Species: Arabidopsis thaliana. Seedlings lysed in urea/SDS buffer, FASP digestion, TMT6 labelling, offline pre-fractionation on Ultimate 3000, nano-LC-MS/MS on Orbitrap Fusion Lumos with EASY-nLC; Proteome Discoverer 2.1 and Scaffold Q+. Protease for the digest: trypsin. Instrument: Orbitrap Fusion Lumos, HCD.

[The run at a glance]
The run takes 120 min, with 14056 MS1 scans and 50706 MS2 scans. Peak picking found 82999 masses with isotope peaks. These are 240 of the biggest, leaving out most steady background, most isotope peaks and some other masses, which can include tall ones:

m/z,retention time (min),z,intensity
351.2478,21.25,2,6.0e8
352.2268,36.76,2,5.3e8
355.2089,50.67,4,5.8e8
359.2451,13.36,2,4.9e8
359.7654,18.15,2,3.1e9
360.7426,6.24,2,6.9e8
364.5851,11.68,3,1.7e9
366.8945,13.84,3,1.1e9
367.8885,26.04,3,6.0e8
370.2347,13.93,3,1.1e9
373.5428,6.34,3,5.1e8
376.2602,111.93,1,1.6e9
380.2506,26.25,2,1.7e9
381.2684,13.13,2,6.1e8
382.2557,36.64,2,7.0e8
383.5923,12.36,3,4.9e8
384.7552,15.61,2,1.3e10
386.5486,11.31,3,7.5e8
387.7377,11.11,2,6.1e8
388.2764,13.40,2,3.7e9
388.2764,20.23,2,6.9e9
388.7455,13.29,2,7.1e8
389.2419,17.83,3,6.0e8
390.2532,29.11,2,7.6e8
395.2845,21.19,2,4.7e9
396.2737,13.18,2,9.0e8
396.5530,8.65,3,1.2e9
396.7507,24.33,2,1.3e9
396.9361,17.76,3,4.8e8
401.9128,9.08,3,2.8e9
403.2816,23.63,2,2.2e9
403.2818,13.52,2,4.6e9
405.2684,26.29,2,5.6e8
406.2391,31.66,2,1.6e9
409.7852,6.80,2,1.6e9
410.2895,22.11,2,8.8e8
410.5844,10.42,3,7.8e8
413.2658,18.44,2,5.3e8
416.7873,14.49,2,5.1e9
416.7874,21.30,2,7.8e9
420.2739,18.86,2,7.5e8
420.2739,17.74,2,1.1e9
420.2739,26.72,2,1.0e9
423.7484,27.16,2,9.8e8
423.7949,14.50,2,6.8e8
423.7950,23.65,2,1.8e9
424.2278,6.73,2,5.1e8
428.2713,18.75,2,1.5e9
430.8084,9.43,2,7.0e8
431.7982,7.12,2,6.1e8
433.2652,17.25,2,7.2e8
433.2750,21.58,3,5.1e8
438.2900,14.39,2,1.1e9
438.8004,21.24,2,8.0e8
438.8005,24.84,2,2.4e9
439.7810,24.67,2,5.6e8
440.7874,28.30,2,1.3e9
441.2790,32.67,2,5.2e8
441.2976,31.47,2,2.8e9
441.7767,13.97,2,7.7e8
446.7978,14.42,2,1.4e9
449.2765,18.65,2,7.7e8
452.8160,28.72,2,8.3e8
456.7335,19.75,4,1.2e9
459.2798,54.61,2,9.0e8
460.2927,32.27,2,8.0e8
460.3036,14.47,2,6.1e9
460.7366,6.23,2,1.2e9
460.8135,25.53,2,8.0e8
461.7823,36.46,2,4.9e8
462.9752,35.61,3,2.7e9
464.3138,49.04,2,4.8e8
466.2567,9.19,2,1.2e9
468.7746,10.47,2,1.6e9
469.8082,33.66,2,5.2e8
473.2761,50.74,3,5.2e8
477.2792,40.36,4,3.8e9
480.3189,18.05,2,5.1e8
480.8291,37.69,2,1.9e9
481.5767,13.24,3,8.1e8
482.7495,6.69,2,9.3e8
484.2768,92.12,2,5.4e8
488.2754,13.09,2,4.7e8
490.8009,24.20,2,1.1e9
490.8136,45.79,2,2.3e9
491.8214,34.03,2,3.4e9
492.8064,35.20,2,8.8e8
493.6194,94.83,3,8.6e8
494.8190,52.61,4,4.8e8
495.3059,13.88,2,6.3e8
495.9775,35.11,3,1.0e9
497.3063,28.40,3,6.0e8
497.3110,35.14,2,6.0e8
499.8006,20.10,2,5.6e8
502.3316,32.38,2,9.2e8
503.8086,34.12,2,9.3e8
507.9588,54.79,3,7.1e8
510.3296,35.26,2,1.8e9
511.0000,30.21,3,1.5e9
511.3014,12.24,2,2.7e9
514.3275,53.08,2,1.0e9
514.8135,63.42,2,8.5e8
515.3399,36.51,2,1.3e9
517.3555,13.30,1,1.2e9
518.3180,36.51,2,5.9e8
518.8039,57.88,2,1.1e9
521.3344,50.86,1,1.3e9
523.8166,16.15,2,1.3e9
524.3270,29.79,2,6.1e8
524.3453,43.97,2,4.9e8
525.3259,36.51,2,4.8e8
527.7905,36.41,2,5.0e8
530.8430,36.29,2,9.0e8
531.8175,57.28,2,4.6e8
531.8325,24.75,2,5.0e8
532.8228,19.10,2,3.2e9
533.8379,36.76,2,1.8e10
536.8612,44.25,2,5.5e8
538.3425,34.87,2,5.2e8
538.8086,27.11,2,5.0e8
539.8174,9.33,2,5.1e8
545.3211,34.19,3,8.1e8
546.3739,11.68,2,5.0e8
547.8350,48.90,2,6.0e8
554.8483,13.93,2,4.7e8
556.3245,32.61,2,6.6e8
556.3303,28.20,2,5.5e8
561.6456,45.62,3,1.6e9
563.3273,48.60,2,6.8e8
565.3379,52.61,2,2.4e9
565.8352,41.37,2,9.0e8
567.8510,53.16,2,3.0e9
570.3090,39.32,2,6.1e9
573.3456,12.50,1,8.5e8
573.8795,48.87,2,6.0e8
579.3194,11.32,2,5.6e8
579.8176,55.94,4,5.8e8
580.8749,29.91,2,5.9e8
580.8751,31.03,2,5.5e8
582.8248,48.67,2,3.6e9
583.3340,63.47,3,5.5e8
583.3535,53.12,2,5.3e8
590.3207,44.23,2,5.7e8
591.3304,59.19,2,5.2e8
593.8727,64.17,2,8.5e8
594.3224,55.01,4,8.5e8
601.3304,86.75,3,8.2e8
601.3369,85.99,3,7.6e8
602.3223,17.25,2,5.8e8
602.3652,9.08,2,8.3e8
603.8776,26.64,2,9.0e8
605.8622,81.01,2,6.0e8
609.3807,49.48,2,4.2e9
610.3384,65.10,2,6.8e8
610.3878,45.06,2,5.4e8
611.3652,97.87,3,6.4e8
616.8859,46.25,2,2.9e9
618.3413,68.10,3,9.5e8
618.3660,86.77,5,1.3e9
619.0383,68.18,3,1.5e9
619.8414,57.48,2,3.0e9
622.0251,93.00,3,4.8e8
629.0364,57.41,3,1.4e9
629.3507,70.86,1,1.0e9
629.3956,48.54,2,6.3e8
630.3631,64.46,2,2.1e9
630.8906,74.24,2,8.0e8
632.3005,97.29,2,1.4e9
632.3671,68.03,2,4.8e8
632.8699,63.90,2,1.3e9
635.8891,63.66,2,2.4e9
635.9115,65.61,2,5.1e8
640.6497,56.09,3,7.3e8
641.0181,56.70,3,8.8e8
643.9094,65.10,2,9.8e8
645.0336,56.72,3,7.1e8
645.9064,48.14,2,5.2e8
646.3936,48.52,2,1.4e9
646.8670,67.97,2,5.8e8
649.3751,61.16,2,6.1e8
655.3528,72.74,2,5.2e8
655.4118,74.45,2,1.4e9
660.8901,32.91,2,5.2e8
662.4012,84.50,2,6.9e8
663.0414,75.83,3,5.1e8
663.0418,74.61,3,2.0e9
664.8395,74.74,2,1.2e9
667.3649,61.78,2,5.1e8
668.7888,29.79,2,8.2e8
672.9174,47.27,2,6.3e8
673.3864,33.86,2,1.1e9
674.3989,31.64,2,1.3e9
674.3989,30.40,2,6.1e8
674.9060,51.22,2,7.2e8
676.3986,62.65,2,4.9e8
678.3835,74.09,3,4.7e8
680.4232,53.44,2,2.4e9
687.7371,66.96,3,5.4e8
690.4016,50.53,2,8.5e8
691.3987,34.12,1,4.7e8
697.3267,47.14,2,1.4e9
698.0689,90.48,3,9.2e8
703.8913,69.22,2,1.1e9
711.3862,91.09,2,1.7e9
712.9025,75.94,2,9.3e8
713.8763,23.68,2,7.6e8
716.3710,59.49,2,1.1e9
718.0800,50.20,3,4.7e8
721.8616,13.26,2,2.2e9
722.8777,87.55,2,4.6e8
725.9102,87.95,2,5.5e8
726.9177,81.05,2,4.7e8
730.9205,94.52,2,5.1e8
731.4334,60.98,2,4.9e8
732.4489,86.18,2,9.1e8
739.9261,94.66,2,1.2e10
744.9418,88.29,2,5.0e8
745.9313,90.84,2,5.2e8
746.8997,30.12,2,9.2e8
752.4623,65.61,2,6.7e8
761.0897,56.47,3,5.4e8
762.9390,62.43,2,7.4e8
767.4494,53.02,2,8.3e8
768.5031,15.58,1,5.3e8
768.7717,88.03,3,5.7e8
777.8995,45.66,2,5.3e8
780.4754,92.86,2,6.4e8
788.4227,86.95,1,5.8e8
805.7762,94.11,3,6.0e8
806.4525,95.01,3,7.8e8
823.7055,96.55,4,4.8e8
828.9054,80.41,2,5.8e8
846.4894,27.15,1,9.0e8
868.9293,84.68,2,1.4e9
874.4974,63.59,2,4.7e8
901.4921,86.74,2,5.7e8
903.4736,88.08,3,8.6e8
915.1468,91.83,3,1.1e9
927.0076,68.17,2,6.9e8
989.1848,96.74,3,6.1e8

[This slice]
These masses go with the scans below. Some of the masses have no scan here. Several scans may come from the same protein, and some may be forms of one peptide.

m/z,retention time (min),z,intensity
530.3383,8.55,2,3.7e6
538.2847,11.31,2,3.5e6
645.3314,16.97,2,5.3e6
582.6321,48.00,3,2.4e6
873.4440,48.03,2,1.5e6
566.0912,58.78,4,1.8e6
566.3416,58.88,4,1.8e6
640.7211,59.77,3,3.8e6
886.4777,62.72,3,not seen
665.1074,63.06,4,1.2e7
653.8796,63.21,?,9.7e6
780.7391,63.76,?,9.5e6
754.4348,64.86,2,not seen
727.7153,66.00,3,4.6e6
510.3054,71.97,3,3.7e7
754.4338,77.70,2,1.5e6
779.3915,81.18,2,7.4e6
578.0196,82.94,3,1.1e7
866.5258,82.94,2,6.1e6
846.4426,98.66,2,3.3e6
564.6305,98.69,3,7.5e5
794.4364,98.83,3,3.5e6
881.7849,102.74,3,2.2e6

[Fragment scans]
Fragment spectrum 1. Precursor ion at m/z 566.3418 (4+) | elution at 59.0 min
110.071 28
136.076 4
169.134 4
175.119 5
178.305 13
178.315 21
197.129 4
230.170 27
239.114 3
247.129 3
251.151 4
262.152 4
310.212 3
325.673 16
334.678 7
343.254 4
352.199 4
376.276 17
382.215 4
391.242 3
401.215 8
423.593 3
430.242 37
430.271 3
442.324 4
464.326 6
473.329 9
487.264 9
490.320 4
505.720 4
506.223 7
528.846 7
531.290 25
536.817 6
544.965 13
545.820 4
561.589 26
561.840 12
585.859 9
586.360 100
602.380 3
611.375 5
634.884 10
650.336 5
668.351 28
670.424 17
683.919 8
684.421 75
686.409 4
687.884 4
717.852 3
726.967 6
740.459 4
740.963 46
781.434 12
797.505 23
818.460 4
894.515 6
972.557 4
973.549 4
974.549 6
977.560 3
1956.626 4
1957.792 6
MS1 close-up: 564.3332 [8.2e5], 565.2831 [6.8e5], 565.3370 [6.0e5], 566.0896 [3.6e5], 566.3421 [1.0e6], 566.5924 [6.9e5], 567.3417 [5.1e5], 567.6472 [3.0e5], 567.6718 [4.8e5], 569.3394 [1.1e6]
Explained peaks: y1 = 175.119, y4 = 430.242, y5 = 531.290, y6 = 668.351, y6^2 = 334.678, y7 = 781.434, y8 = 894.515, y10^2 = 545.820, b1 = 343.254, b2 = 442.324, b4^2 = 464.326, b5^2 = 528.846, b6^2 = 586.360, b7^2 = 634.884, b8^2 = 684.421, b9^2 = 740.963, b10^2 = 797.505, b12^3 = 611.375, y6-18 = 650.336, y6-18^2 = 325.673, y7-18^2 = 382.215, y10-18^2 = 536.817, precursor-18^4 = 561.589, precursor-17^4 = 561.840, internal PV-28 = 169.134, internal PV = 197.129, internal HT = 239.114, internal LH = 251.151, internal PVI = 310.212, internal LHT = 352.199, imm. H = 110.071, whole tag = 230.170
Assignment: [TMT6plex]-LVQK[TMT6plex]EDPVILHTPTGR selected as M+1 - confident

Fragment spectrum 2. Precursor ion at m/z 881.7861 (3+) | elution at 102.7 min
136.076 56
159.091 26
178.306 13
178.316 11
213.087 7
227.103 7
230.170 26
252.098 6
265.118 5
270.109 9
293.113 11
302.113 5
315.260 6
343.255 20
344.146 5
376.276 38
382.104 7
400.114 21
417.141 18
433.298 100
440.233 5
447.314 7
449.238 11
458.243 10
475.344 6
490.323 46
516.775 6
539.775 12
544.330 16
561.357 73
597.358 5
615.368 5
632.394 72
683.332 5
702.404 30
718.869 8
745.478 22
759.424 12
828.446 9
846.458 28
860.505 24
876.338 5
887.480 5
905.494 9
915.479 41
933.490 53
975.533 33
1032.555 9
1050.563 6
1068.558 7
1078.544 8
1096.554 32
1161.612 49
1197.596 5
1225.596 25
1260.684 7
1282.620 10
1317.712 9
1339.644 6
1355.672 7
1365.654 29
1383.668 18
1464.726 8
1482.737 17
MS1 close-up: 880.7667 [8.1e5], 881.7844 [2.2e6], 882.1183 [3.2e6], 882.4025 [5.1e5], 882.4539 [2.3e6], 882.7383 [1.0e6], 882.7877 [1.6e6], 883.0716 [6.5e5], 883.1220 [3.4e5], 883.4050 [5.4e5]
Explained peaks: y1 = 376.276, y2 = 433.298, y3 = 561.357, y4 = 632.394, y5 = 745.478, y6 = 860.505, y7 = 975.533, y8 = 1161.612, y9 = 1260.684, b1 = 343.255, b2 = 490.323, b4 = 702.404, b5 = 759.424, b6 = 846.458, b7 = 933.490, b8 = 1096.554, b9 = 1225.596, b10 = 1282.620, b11 = 1383.668, b12 = 1482.737, y3-17 = 544.330, y4-17 = 615.368, b6-18 = 828.446, b7-18 = 915.479, b8-18 = 1078.544, b11-18 = 1365.654, b12-18 = 1464.726, a1 = 315.260, a7 = 905.494, a8 = 1068.558, a9 = 1197.596, a11 = 1355.672, internal PD = 213.087, internal YE-28 = 265.118, internal PDG = 270.109, internal YE = 293.113, internal WD = 302.113, internal DDL = 344.146, internal WDD = 417.141, imm. Y = 136.076, imm. W = 159.091, whole tag = 230.170
Assignment: [TMT6plex]-IFPDGSSYEGTVWDDLAQGK[TMT6plex] - confident

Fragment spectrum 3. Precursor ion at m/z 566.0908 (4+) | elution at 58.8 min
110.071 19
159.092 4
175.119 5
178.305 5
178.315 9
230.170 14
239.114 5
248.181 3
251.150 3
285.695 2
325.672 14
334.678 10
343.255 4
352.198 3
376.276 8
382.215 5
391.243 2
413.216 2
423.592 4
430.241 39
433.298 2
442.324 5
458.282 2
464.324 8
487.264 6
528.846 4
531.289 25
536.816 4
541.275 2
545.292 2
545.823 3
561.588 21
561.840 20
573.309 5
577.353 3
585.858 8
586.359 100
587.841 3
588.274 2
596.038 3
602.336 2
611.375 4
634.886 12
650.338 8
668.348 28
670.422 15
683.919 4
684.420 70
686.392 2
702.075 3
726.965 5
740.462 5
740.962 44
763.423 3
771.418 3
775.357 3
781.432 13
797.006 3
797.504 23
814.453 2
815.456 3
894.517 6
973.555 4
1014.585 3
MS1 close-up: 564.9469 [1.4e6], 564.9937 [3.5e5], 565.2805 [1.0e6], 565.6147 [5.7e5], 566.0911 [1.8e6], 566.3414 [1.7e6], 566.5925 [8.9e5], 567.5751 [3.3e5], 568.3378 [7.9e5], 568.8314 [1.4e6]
Explained peaks: y1 = 175.119, y4 = 430.241, y5 = 531.289, y6 = 668.348, y6^2 = 334.678, y7 = 781.432, y8 = 894.517, y10^2 = 545.823, b1 = 343.255, b2 = 442.324, b4^2 = 464.324, b5^2 = 528.846, b6^2 = 586.359, b7^2 = 634.886, b8^2 = 684.420, b9^2 = 740.962, b10^2 = 797.504, b12^3 = 611.375, y4-17 = 413.216, y6-18 = 650.338, y6-18^2 = 325.672, y7-18 = 763.423, y7-18^2 = 382.215, y10-18^2 = 536.816, b6-18^2 = 577.353, precursor-18^4 = 561.588, precursor-17^4 = 561.840, internal HT = 239.114, internal LH = 251.150, internal LHT = 352.198, internal K[TMT6plex]ED = 602.336, imm. H = 110.071, whole tag = 230.170
Assignment: [TMT6plex]-LVQK[TMT6plex]EDPVILHTPTGR - confident

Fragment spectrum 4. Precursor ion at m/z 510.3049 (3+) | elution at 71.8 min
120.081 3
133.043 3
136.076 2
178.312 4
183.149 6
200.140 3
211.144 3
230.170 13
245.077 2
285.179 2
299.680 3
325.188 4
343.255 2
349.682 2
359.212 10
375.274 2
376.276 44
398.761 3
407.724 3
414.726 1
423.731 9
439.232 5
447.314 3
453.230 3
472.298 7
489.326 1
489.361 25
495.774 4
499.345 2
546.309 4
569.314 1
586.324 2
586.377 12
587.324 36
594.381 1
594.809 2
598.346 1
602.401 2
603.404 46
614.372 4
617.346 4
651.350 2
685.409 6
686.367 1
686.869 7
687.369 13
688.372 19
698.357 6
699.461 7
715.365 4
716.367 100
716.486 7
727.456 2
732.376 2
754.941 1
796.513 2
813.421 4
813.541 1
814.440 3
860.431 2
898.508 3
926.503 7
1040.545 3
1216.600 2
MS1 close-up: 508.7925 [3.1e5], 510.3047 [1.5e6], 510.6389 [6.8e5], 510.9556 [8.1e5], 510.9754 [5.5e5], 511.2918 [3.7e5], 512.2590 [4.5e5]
Explained peaks: y1 = 376.276, y2 = 489.361, y3 = 603.404, y4 = 716.486, y5 = 813.541, b1 = 359.212, b2 = 472.298, b3 = 587.324, b4 = 716.367, b5 = 813.421, b6 = 926.503, b7 = 1040.545, y3-17 = 586.377, y4-17 = 699.461, y5-17 = 796.513, y5-17^2 = 398.761, b3-18 = 569.314, b4-18 = 698.357, a4 = 688.372, a6 = 898.508, internal PL-28 = 183.149, internal PL = 211.144, internal DE = 245.077, internal PLN = 325.188, whole tag = 230.170
Assignment: [TMT6plex]-ELDEPLNLK[TMT6plex] - confident

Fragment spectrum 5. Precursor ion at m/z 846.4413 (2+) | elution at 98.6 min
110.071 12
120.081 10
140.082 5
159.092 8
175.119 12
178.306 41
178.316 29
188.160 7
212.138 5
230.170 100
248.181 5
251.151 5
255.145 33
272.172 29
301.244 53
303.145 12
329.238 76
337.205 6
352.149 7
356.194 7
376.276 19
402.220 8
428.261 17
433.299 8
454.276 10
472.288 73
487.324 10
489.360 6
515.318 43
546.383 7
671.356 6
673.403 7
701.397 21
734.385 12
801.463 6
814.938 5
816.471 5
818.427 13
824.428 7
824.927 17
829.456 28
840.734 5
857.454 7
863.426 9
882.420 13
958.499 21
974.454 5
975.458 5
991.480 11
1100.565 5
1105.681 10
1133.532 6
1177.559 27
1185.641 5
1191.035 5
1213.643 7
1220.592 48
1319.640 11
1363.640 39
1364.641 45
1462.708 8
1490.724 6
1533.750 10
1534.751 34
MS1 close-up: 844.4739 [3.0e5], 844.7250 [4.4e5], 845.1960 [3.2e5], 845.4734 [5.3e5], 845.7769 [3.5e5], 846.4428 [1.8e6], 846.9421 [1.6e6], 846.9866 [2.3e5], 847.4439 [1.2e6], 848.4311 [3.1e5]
Explained peaks: y1 = 175.119, y2 = 272.172, y4 = 472.288, y6 = 734.385, y7 = 863.426, y8 = 991.480, y9 = 1177.559, y10 = 1363.640, b1 = 329.238, b2 = 515.318, b3 = 701.397, b4 = 829.456, b5 = 958.499, b7 = 1220.592, y2-17 = 255.145, y3-17 = 356.194, y4-18 = 454.276, y8-17 = 974.454, a1 = 301.244, a2 = 487.324, a3 = 673.403, a4 = 801.463, imm. F = 120.081, imm. W = 159.092, whole tag = 230.170, y8-17 isotope = 975.458, y10 isotope = 1364.641
Assignment: [TMT6plex]-VWWQEFDVTPR - confident

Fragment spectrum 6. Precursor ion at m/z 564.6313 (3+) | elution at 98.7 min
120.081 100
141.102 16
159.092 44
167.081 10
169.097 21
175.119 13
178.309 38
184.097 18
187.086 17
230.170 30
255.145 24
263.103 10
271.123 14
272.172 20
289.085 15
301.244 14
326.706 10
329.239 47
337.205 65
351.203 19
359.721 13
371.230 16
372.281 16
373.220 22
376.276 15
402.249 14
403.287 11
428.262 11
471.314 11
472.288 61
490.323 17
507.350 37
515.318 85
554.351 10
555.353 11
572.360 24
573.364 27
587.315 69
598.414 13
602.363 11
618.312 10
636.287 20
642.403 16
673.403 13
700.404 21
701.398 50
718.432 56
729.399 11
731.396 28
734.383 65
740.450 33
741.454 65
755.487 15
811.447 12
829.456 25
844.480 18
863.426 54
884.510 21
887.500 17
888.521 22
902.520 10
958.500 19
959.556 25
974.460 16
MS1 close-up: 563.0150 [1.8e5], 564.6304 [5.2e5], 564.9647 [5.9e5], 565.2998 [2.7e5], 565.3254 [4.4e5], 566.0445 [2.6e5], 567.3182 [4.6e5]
The same neutral mass as scan 5, in a different charge state and at about the same time. Recurring here: that scan's b3, b4, b5, y1, y2, y4, y6 and y7.
Explained peaks: y1 = 175.119, y2 = 272.172, y3 = 373.220, y4 = 472.288, y5 = 587.315, y6 = 734.383, y7 = 863.426, b1 = 329.239, b2 = 515.318, b3 = 701.398, b4 = 829.456, b5 = 958.500, y2-17 = 255.145, y8-17 = 974.460, b4-18 = 811.447, a1 = 301.244, a3 = 673.403, internal FD = 263.103, imm. F = 120.081, imm. W = 159.092, whole tag = 230.170
Assignment: [TMT6plex]-VWWQEFDVTPR - confident

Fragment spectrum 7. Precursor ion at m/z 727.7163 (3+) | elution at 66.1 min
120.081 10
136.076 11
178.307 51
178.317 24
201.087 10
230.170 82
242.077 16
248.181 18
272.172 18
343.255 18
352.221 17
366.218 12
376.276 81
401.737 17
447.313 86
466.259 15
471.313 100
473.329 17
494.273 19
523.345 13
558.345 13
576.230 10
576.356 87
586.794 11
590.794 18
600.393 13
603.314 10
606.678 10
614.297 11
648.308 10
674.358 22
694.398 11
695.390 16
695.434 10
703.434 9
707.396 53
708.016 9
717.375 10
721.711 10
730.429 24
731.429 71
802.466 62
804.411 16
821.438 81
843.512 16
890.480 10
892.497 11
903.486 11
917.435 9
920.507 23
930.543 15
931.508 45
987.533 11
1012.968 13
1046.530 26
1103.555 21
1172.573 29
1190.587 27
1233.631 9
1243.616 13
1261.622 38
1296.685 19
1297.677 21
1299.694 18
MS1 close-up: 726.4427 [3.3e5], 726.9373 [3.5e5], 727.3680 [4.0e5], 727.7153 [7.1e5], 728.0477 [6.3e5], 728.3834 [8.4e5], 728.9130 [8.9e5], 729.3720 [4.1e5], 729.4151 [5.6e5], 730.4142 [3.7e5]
Explained peaks: y1 = 376.276, y2 = 447.313, y3 = 576.356, y4 = 707.396, y5 = 821.438, y6 = 920.507, b1 = 343.255, b2 = 471.313, b4 = 731.429, b5 = 802.466, b6 = 931.508, b7 = 1046.530, b8 = 1103.555, b9 = 1190.587, b10 = 1261.622, y3-18 = 558.345, y5-17 = 804.411, y6-17 = 903.486, b9-18 = 1172.573, b10-18 = 1243.616, a4 = 703.434, a10 = 1233.631, precursor-18^3 = 721.711, internal AE = 201.087, internal PYAED = 576.230, imm. Y = 136.076, whole tag = 230.170
Assignment: [TMT6plex]-LQPYAEDGSAVNMEAK[TMT6plex] - confident

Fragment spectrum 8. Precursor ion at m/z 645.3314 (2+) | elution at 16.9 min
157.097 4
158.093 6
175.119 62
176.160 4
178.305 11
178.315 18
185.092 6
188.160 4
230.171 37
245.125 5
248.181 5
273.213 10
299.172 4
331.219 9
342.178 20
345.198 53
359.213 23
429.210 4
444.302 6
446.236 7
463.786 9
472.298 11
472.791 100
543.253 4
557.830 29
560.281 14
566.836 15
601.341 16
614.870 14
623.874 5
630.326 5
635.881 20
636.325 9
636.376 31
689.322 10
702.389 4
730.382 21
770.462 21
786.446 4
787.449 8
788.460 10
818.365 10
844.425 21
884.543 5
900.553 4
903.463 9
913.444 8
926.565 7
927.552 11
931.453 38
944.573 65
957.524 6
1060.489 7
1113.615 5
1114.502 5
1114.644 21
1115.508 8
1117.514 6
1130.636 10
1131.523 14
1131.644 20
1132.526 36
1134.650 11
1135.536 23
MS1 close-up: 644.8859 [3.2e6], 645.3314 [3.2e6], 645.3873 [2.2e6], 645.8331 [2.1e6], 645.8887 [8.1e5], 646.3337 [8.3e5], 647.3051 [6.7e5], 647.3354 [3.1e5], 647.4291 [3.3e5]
Explained peaks: y1 = 175.119, y4 = 446.236, y5 = 560.281, y6 = 689.322, y7 = 818.365, b1 = 359.213, b2 = 472.298, b3 = 601.341, b4 = 730.382, b5 = 844.425, b6 = 931.453, y1-17 = 158.093, y2-17 = 245.125, y3-17 = 342.178, y4-17 = 429.210, y5-17 = 543.253, b6-18 = 913.444, a1 = 331.219, a2 = 444.302, a4 = 702.389, a6 = 903.463, precursor-18^2 = 636.325, whole tag = 230.171
Assignment: [TMT6plex]-EIEENSPSR - confident

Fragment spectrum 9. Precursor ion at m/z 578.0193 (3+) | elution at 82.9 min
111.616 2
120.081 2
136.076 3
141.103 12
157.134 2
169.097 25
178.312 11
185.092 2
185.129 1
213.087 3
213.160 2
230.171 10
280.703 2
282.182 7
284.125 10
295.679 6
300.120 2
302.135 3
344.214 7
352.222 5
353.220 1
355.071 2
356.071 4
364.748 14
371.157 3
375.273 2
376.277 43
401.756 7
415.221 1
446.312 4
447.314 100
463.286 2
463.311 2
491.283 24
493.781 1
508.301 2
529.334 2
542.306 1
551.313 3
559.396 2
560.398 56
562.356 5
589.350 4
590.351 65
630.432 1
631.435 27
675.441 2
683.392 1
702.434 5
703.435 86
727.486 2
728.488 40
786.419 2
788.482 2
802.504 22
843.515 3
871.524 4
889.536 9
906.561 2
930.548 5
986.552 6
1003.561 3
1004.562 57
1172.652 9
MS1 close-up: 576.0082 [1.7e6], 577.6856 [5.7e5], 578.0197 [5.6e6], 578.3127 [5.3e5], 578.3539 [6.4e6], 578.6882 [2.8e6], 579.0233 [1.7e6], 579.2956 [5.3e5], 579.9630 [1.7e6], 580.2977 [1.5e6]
Explained peaks: y1 = 376.277, y2 = 447.314, y3 = 560.398, y3^2 = 280.703, y4 = 631.435, y5 = 728.488, y5^2 = 364.748, y6 = 843.515, y7 = 930.548, b1 = 344.214, b2 = 491.283, b3 = 590.351, b4 = 703.435, b5 = 802.504, b6 = 889.536, b7 = 1004.562, b9 = 1172.652, b6-18 = 871.524, b7-18 = 986.552, a2 = 463.286, a3 = 562.356, a4 = 675.441, internal PA-28 = 141.103, internal AI-28 = 157.134, internal PA = 169.097, internal DP-28 = 185.092, internal AI = 185.129, internal DP = 213.087, internal VI = 213.160, internal PAI = 282.182, internal DPA = 284.125, internal SDP = 300.120, internal VSD = 302.135, internal PAIA = 353.220, internal SDPA = 371.157, internal IVSD = 415.221, imm. F = 120.081, whole tag = 230.171
Assignment: [TMT6plex]-NFVIVSDPAIAK[TMT6plex] - confident

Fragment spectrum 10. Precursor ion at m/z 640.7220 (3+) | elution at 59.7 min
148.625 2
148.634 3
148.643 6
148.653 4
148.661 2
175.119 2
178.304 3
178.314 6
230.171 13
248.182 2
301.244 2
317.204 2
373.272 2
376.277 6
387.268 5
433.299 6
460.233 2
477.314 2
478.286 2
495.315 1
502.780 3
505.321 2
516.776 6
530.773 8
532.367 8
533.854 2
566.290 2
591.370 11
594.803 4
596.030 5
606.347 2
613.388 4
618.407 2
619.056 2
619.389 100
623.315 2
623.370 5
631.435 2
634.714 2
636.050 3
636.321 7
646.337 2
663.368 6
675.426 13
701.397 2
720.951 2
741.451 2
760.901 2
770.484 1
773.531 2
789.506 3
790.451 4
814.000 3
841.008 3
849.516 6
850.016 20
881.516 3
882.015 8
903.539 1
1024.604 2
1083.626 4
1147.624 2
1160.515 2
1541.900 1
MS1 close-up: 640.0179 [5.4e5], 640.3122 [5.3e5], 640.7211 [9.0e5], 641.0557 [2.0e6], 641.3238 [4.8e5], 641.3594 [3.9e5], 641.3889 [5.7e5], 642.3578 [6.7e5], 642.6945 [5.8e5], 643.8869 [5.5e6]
Explained peaks: y1 = 376.277, y2 = 505.321, y3 = 618.407, y4 = 675.426, y5 = 790.451, y6 = 903.539, y8 = 1147.624, b1 = 317.204, b3 = 773.531, b3^2 = 387.268, b7^2 = 623.370, y8-64 = 1083.626, precursor-64^3 = 619.389, precursor-18^3 = 634.714, whole tag = 230.171
Assignment: [TMT6plex]-SVK[TMT6plex]PM[Oxidation]LDGLEK[TMT6plex] - confident

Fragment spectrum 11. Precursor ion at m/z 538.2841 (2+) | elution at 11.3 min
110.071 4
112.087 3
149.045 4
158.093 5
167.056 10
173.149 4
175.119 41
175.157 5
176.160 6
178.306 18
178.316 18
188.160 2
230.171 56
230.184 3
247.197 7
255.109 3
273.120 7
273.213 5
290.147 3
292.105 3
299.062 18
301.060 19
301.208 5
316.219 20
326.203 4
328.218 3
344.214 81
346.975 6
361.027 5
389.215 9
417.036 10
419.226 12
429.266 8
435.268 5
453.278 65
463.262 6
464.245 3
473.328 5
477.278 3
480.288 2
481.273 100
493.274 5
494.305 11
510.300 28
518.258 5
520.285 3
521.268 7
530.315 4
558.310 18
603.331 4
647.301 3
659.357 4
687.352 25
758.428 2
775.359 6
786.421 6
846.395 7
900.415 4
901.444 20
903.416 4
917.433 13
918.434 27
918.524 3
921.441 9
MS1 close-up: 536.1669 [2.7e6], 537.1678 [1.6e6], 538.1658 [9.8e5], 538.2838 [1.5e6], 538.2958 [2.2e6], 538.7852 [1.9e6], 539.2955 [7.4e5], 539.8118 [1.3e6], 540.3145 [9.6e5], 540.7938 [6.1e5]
Explained peaks: y1 = 175.119, y2 = 290.147, y3 = 389.215, y4 = 518.258, y5 = 647.301, y6 = 775.359, b1 = 301.208, b2 = 429.266, b3 = 558.310, b4 = 687.352, b5 = 786.421, b6 = 901.444, y1-17 = 158.093, y2-17 = 273.120, a1 = 273.213, a3 = 530.315, a4 = 659.357, a5 = 758.428, imm. R-17 = 112.087, whole tag = 230.171
Assignment: [TMT6plex]-AQEEVDR - confident

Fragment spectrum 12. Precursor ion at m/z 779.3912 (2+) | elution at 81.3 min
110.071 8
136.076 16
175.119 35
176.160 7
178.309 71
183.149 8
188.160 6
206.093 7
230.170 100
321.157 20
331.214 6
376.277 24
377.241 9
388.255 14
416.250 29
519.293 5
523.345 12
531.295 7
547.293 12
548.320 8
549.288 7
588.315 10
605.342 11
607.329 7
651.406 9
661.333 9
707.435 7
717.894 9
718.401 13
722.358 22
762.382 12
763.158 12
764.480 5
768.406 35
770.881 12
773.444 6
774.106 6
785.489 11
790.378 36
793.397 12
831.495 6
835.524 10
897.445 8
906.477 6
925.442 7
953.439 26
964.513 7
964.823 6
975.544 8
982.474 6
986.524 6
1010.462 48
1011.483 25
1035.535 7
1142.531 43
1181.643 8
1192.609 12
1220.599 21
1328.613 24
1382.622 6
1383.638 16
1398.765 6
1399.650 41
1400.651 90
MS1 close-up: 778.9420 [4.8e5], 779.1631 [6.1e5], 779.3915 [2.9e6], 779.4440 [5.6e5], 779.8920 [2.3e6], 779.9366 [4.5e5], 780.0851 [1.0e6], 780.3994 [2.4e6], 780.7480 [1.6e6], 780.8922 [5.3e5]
Explained peaks: y1 = 175.119, y4 = 548.320, y5 = 605.342, y6 = 768.406, y7 = 897.445, y8 = 1011.483, y9 = 1142.531, b1 = 416.250, b2 = 547.293, b3 = 661.333, b4 = 790.378, b5 = 953.439, b6 = 1010.462, b8 = 1220.599, y2-17 = 321.157, y4-17 = 531.295, y5-17 = 588.315, a1 = 388.255, a2 = 519.293, a4 = 762.382, a5 = 925.442, a8 = 1192.609, precursor-17^2 = 770.881, imm. Y = 136.076, whole tag = 230.170
Assignment: [TMT6plex]-WMNEYGPIYR - confident
Likely interfering peptide: [TMT6plex]-FTEDAIQFK[TMT6plex] [z=2] - y1 = 376.277, y2 = 523.345, b3 = 607.329, y3 = 651.406, b4 = 722.358, b5 = 793.397, y5 = 835.524, b6 = 906.477

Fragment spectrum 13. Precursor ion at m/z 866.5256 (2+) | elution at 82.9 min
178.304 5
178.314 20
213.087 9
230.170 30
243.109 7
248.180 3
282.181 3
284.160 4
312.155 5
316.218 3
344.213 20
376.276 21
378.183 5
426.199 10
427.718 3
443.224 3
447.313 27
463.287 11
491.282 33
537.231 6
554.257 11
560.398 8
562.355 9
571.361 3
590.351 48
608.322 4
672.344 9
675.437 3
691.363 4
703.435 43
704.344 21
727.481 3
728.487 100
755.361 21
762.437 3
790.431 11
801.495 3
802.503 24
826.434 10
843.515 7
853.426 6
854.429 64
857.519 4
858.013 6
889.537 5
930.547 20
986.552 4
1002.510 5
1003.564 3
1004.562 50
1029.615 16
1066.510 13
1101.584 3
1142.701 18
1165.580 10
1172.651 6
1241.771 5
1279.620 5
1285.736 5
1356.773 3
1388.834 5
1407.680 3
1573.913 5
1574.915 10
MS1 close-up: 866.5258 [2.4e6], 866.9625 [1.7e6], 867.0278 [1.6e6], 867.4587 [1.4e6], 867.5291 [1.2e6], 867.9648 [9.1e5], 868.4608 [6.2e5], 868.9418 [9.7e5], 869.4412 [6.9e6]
The same neutral mass as scan 9, in a different charge state and at about the same time. Shared peaks include that scan's b7, b9, y1, y2, y3, y5, y6 and y7.
Explained peaks: y1 = 376.276, y2 = 447.313, y3 = 560.398, y5 = 728.487, y6 = 843.515, y7 = 930.547, y8 = 1029.615, y9 = 1142.701, y10 = 1241.771, y11 = 1388.834, b1 = 344.213, b2 = 491.282, b3 = 590.351, b4 = 703.435, b5 = 802.503, b6 = 889.537, b7 = 1004.562, b9 = 1172.651, b10 = 1285.736, b11 = 1356.773, b7-18 = 986.552, a1 = 316.218, a2 = 463.287, a3 = 562.355, a4 = 675.437, precursor-18^2 = 857.519, precursor-17^2 = 858.013, internal DP = 213.087, internal PAI = 282.181, whole tag = 230.170
Assignment: [TMT6plex]-NFVIVSDPAIAK[TMT6plex] - confident

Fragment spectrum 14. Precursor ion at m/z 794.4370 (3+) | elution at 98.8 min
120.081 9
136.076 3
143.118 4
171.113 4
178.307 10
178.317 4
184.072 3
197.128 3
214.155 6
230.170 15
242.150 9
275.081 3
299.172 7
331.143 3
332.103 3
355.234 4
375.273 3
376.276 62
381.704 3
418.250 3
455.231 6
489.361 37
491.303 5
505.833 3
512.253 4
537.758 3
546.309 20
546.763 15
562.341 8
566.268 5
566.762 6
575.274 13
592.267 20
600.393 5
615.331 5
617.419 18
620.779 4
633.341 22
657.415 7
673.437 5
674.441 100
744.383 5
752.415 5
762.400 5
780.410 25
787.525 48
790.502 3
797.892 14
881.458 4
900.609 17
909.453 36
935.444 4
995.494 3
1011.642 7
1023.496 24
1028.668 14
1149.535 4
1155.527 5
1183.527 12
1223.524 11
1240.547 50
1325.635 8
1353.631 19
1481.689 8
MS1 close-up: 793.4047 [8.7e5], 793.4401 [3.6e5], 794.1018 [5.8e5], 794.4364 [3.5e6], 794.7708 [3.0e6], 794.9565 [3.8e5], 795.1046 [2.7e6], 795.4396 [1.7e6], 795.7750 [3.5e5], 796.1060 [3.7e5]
Explained peaks: y1 = 376.276, y2 = 489.361, y3 = 617.419, y4 = 674.441, y5 = 787.525, y6 = 900.609, y7 = 1028.668, b2 = 418.250, b3 = 546.309, b4 = 633.341, b5 = 780.410, b6 = 909.453, b7 = 1023.496, b8 = 1183.527, b9 = 1240.547, b10 = 1353.631, b11 = 1481.689, y3-17 = 600.393, y4-17 = 657.415, y7-17 = 1011.642, b4-18 = 615.331, b5-18 = 762.400, b9-17 = 1223.524, a5 = 752.415, a6 = 881.458, a7 = 995.494, a8 = 1155.527, a10 = 1325.635, internal GI-28 = 143.118, internal GI = 171.113, internal IQ-28 = 214.155, internal IQ = 242.150, internal NC[Carbamidomethyl] = 275.081, internal GIQ = 299.172, internal C[Carbamidomethyl]GI = 331.143, internal NC[Carbamidomethyl]G = 332.103, internal IQL = 355.234, imm. F = 120.081, whole tag = 230.170
Assignment: [TMT6plex]-STQSFENC[Carbamidomethyl]GIQLLGQIK[TMT6plex] - confident

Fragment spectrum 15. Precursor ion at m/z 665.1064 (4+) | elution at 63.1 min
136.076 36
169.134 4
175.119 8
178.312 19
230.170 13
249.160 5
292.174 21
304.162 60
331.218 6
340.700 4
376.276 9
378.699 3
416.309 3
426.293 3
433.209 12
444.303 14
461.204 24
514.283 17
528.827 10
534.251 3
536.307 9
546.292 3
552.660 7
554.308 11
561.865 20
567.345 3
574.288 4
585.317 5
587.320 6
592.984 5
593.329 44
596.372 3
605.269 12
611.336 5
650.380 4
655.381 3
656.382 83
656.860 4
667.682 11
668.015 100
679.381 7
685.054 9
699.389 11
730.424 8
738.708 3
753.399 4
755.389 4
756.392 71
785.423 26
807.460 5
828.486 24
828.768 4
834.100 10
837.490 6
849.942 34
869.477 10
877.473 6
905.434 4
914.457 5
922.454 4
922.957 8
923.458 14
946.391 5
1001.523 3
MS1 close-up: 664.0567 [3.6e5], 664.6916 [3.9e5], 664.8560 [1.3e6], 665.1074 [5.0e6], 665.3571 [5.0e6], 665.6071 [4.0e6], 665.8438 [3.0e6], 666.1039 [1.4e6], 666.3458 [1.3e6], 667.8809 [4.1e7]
Explained peaks: y1 = 175.119, y2 = 304.162, y4 = 605.269, y7 = 946.391, y9^3 = 554.308, y12^2 = 1001.523, y12^3 = 668.015, y14^3 = 738.708, b1 = 331.218, b2 = 444.303, b4 = 656.382, b12^3 = 685.054, b14^3 = 785.423, b2-18 = 426.293, a2 = 416.309, internal PEDK[TMT6plex] = 699.389, whole tag = 230.170
Assignment: [TMT6plex]-TIPDPEDK[TMT6plex]K[TMT6plex]PEDWDER - confident

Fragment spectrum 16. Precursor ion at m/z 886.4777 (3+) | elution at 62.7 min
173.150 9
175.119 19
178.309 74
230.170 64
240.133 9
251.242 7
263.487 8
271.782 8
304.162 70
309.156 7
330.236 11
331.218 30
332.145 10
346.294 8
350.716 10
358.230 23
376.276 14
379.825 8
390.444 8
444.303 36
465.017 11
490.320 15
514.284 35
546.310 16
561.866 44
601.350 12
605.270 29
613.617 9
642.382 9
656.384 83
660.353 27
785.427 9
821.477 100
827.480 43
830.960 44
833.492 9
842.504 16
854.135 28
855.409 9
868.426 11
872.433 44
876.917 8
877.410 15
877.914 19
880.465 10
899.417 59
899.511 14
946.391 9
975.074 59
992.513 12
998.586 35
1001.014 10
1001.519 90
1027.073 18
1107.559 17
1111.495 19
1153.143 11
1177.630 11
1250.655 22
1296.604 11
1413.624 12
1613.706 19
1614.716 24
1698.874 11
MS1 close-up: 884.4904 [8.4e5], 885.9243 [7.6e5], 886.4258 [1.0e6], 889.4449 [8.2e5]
Same neutral mass as scan 15, at another charge and at about the same time. The peaks in common include scan 15's b1, b2, b4, y1, y2, y4, y7 and y12^2.
Explained peaks: y1 = 175.119, y2 = 304.162, y4 = 605.270, y7 = 946.391, y9^2 = 830.960, y12^2 = 1001.519, y14^2 = 1107.559, b1 = 331.218, b2 = 444.303, b4 = 656.384, b12^2 = 1027.073, b14^2 = 1177.630, y12-18^2 = 992.513, precursor-18^3 = 880.465, whole tag = 230.170
Assignment: [TMT6plex]-TIPDPEDK[TMT6plex]K[TMT6plex]PEDWDER - confident
Likely interfering peptide: [TMT6plex]-QSTNPDFYNWNR [z=2] - b3 = 546.310, b4 = 660.353, b6 = 872.433, y6 = 899.417, y8 = 1111.495, b9 = 1296.604, y11 = 1413.624

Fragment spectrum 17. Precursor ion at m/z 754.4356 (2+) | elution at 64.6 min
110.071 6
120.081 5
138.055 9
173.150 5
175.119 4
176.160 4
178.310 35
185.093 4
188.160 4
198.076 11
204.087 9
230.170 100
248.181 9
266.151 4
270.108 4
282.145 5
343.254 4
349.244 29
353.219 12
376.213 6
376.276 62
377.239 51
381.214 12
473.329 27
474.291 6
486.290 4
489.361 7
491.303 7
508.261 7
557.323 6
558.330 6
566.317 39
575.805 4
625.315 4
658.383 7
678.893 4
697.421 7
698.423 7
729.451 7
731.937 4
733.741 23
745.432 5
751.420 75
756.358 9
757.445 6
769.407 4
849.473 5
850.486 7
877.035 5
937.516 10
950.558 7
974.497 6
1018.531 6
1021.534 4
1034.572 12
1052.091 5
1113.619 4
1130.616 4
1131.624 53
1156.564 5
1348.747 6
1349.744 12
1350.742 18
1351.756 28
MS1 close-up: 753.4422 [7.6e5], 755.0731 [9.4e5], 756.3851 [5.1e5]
Explained peaks: y1 = 376.276, y2 = 491.303, y4 = 751.420, y4^2 = 376.213, y5 = 850.486, y6 = 937.516, y7 = 1034.572, y8 = 1131.624, y8^2 = 566.317, b1 = 377.239, b2 = 474.291, b4 = 658.383, b5 = 757.445, y8-18 = 1113.619, a1 = 349.244, a5 = 729.451, precursor-18^2 = 745.432, internal PS = 185.093, internal PPS = 282.145, internal PPSV = 381.214, imm. F = 120.081, whole tag = 230.170
Assignment: [TMT6plex]-FPPSVPYDK[TMT6plex] - confident

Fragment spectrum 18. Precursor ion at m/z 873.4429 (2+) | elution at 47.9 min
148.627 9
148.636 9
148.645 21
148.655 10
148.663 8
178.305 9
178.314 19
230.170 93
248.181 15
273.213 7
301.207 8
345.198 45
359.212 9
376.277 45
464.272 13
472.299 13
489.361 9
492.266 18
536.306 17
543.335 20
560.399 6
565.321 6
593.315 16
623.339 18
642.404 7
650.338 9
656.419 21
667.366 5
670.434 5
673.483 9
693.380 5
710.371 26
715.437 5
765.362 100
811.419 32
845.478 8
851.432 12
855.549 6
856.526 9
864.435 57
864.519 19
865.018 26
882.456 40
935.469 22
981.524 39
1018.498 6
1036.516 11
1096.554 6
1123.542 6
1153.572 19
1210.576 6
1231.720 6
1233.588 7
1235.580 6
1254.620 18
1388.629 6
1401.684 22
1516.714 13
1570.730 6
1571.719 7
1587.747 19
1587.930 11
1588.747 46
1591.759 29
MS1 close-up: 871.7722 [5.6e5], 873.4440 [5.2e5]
Explained peaks: y1 = 376.277, y2 = 536.306, y3 = 623.339, y4 = 710.371, y5 = 811.419, y6 = 882.456, y7 = 981.524, y8 = 1096.554, y9 = 1153.572, y10 = 1254.620, y11 = 1401.684, b1 = 345.198, b2 = 492.266, b3 = 593.315, b4 = 650.338, b5 = 765.362, b6 = 864.435, b7 = 935.469, b8 = 1036.516, b9 = 1123.542, b10 = 1210.576, b8-18 = 1018.498, a2 = 464.272, a3 = 565.321, whole tag = 230.170
Assignment: [TMT6plex]-DFTGDVATSSC[Carbamidomethyl]K[TMT6plex] - confident

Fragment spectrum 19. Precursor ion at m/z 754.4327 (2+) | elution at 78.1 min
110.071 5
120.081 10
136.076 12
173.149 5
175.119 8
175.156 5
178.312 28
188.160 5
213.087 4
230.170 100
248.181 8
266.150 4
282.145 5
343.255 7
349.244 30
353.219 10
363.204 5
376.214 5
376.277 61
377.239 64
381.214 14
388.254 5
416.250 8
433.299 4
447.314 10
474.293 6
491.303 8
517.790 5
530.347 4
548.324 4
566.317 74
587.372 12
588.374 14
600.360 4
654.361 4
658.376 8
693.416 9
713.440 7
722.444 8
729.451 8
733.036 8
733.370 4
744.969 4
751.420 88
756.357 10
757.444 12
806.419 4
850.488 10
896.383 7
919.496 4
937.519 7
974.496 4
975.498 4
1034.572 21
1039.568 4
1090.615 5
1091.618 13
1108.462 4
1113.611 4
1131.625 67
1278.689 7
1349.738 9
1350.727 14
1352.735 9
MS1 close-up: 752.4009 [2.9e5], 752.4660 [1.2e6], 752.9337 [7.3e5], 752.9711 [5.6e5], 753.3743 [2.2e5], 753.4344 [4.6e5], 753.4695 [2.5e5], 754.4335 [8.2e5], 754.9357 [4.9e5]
Same precursor as scan 17, but 13 min later. The peaks in common include that scan's y2, y4, y4^2, y5, y6, y7, y8 and y8^2.
Explained peaks: y1 = 376.277, y2 = 491.303, y3 = 654.361, y4 = 751.420, y4^2 = 376.214, y5 = 850.488, y6 = 937.519, y7 = 1034.572, y7^2 = 517.790, y8 = 1131.625, y8^2 = 566.317, b1 = 377.239, b2 = 474.293, b4 = 658.376, b5 = 757.444, y8-18 = 1113.611, a1 = 349.244, a5 = 729.451, internal PPS = 282.145, internal PPSV = 381.214, imm. F = 120.081, imm. Y = 136.076, whole tag = 230.170
Assignment: [TMT6plex]-FPPSVPYDK[TMT6plex] - confident

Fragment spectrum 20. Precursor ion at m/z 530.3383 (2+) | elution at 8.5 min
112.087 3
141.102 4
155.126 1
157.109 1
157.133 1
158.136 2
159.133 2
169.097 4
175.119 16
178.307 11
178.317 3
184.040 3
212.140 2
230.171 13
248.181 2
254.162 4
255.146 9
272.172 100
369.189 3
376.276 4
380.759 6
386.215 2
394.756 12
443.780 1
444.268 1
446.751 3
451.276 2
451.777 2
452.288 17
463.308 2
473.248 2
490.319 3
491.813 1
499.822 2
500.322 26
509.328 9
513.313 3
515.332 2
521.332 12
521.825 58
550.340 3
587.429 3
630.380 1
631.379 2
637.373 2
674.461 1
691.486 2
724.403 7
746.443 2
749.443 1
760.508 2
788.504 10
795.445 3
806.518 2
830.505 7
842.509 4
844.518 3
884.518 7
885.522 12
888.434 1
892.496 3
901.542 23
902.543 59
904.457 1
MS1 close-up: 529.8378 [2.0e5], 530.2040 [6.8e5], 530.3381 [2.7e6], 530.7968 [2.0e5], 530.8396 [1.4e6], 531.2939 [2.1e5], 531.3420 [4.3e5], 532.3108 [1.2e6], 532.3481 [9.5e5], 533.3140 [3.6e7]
Explained peaks: -
Assignment: unknown

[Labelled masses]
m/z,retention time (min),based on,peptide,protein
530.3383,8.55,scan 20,unknown,-
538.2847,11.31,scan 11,[TMT6plex]-AQEEVDR,CYP97C1
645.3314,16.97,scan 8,[TMT6plex]-EIEENSPSR,CYCT1-4 (or a close relative)
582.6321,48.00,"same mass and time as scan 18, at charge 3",[TMT6plex]-DFTGDVATSSC[Carbamidomethyl]K[TMT6plex],F14P22.230
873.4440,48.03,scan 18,[TMT6plex]-DFTGDVATSSC[Carbamidomethyl]K[TMT6plex],F14P22.230
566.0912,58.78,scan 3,[TMT6plex]-LVQK[TMT6plex]EDPVILHTPTGR,TIC100
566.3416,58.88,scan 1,[TMT6plex]-LVQK[TMT6plex]EDPVILHTPTGR selected as M+1,TIC100
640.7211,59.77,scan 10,[TMT6plex]-SVK[TMT6plex]PM[Oxidation]LDGLEK[TMT6plex],TIC100
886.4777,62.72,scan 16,[TMT6plex]-TIPDPEDK[TMT6plex]K[TMT6plex]PEDWDER,CNX1 (or a close relative)
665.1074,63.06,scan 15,[TMT6plex]-TIPDPEDK[TMT6plex]K[TMT6plex]PEDWDER,CNX1 (or a close relative)
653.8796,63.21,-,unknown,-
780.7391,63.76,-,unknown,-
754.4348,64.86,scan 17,[TMT6plex]-FPPSVPYDK[TMT6plex],CNX1
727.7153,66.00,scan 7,[TMT6plex]-LQPYAEDGSAVNMEAK[TMT6plex],CYP97C1
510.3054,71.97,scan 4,[TMT6plex]-ELDEPLNLK[TMT6plex],CNX1
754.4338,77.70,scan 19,[TMT6plex]-FPPSVPYDK[TMT6plex],CNX1
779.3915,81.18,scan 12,[TMT6plex]-WMNEYGPIYR,CYP97C1
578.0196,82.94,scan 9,[TMT6plex]-NFVIVSDPAIAK[TMT6plex],CYP97C1
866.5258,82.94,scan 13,[TMT6plex]-NFVIVSDPAIAK[TMT6plex],CYP97C1
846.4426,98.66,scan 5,[TMT6plex]-VWWQEFDVTPR,CYCT1-4 (or a close relative)
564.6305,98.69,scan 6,[TMT6plex]-VWWQEFDVTPR,CYCT1-4 (or a close relative)
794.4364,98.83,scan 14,[TMT6plex]-STQSFENC[Carbamidomethyl]GIQLLGQIK[TMT6plex],F14P22.230
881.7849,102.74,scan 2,[TMT6plex]-IFPDGSSYEGTVWDDLAQGK[TMT6plex],TIC100

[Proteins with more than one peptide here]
- Scans 1, 2, 3 and 10: 3 peptides of Protein TIC 100 (TIC100, Q8LPR8). These scans cover residues 212-231, 504-519 and 583-593 of its 871 residues.
- Scans 4, 15, 16, 17 and 19: 3 peptides of Calnexin homolog 1 (CNX1, P29402). These scans cover residues 82-90, 170-178 and 222-237 of its 530 residues. 1 of the peptides could also come from a close relative.
- Scans 5, 6 and 8: 2 peptides of Cyclin-T1-4 (CYCT1-4, Q8GYM6). These scans cover residues 39-47 and 244-254 of its 541 residues. Each could also come from a close relative.
- Scans 7, 9, 11, 12 and 13: 4 peptides of Carotene epsilon-monooxygenase, chloroplastic (CYP97C1, Q6TBX7). These scans cover residues 104-113, 120-131, 200-215 and 373-379 of its 539 residues.
- Scans 14 and 18: 2 peptides of Uncharacterized protein F14P22.230 (F14P22.230, Q9M2F3). These scans cover residues 167-183 and 389-400 of its 816 residues.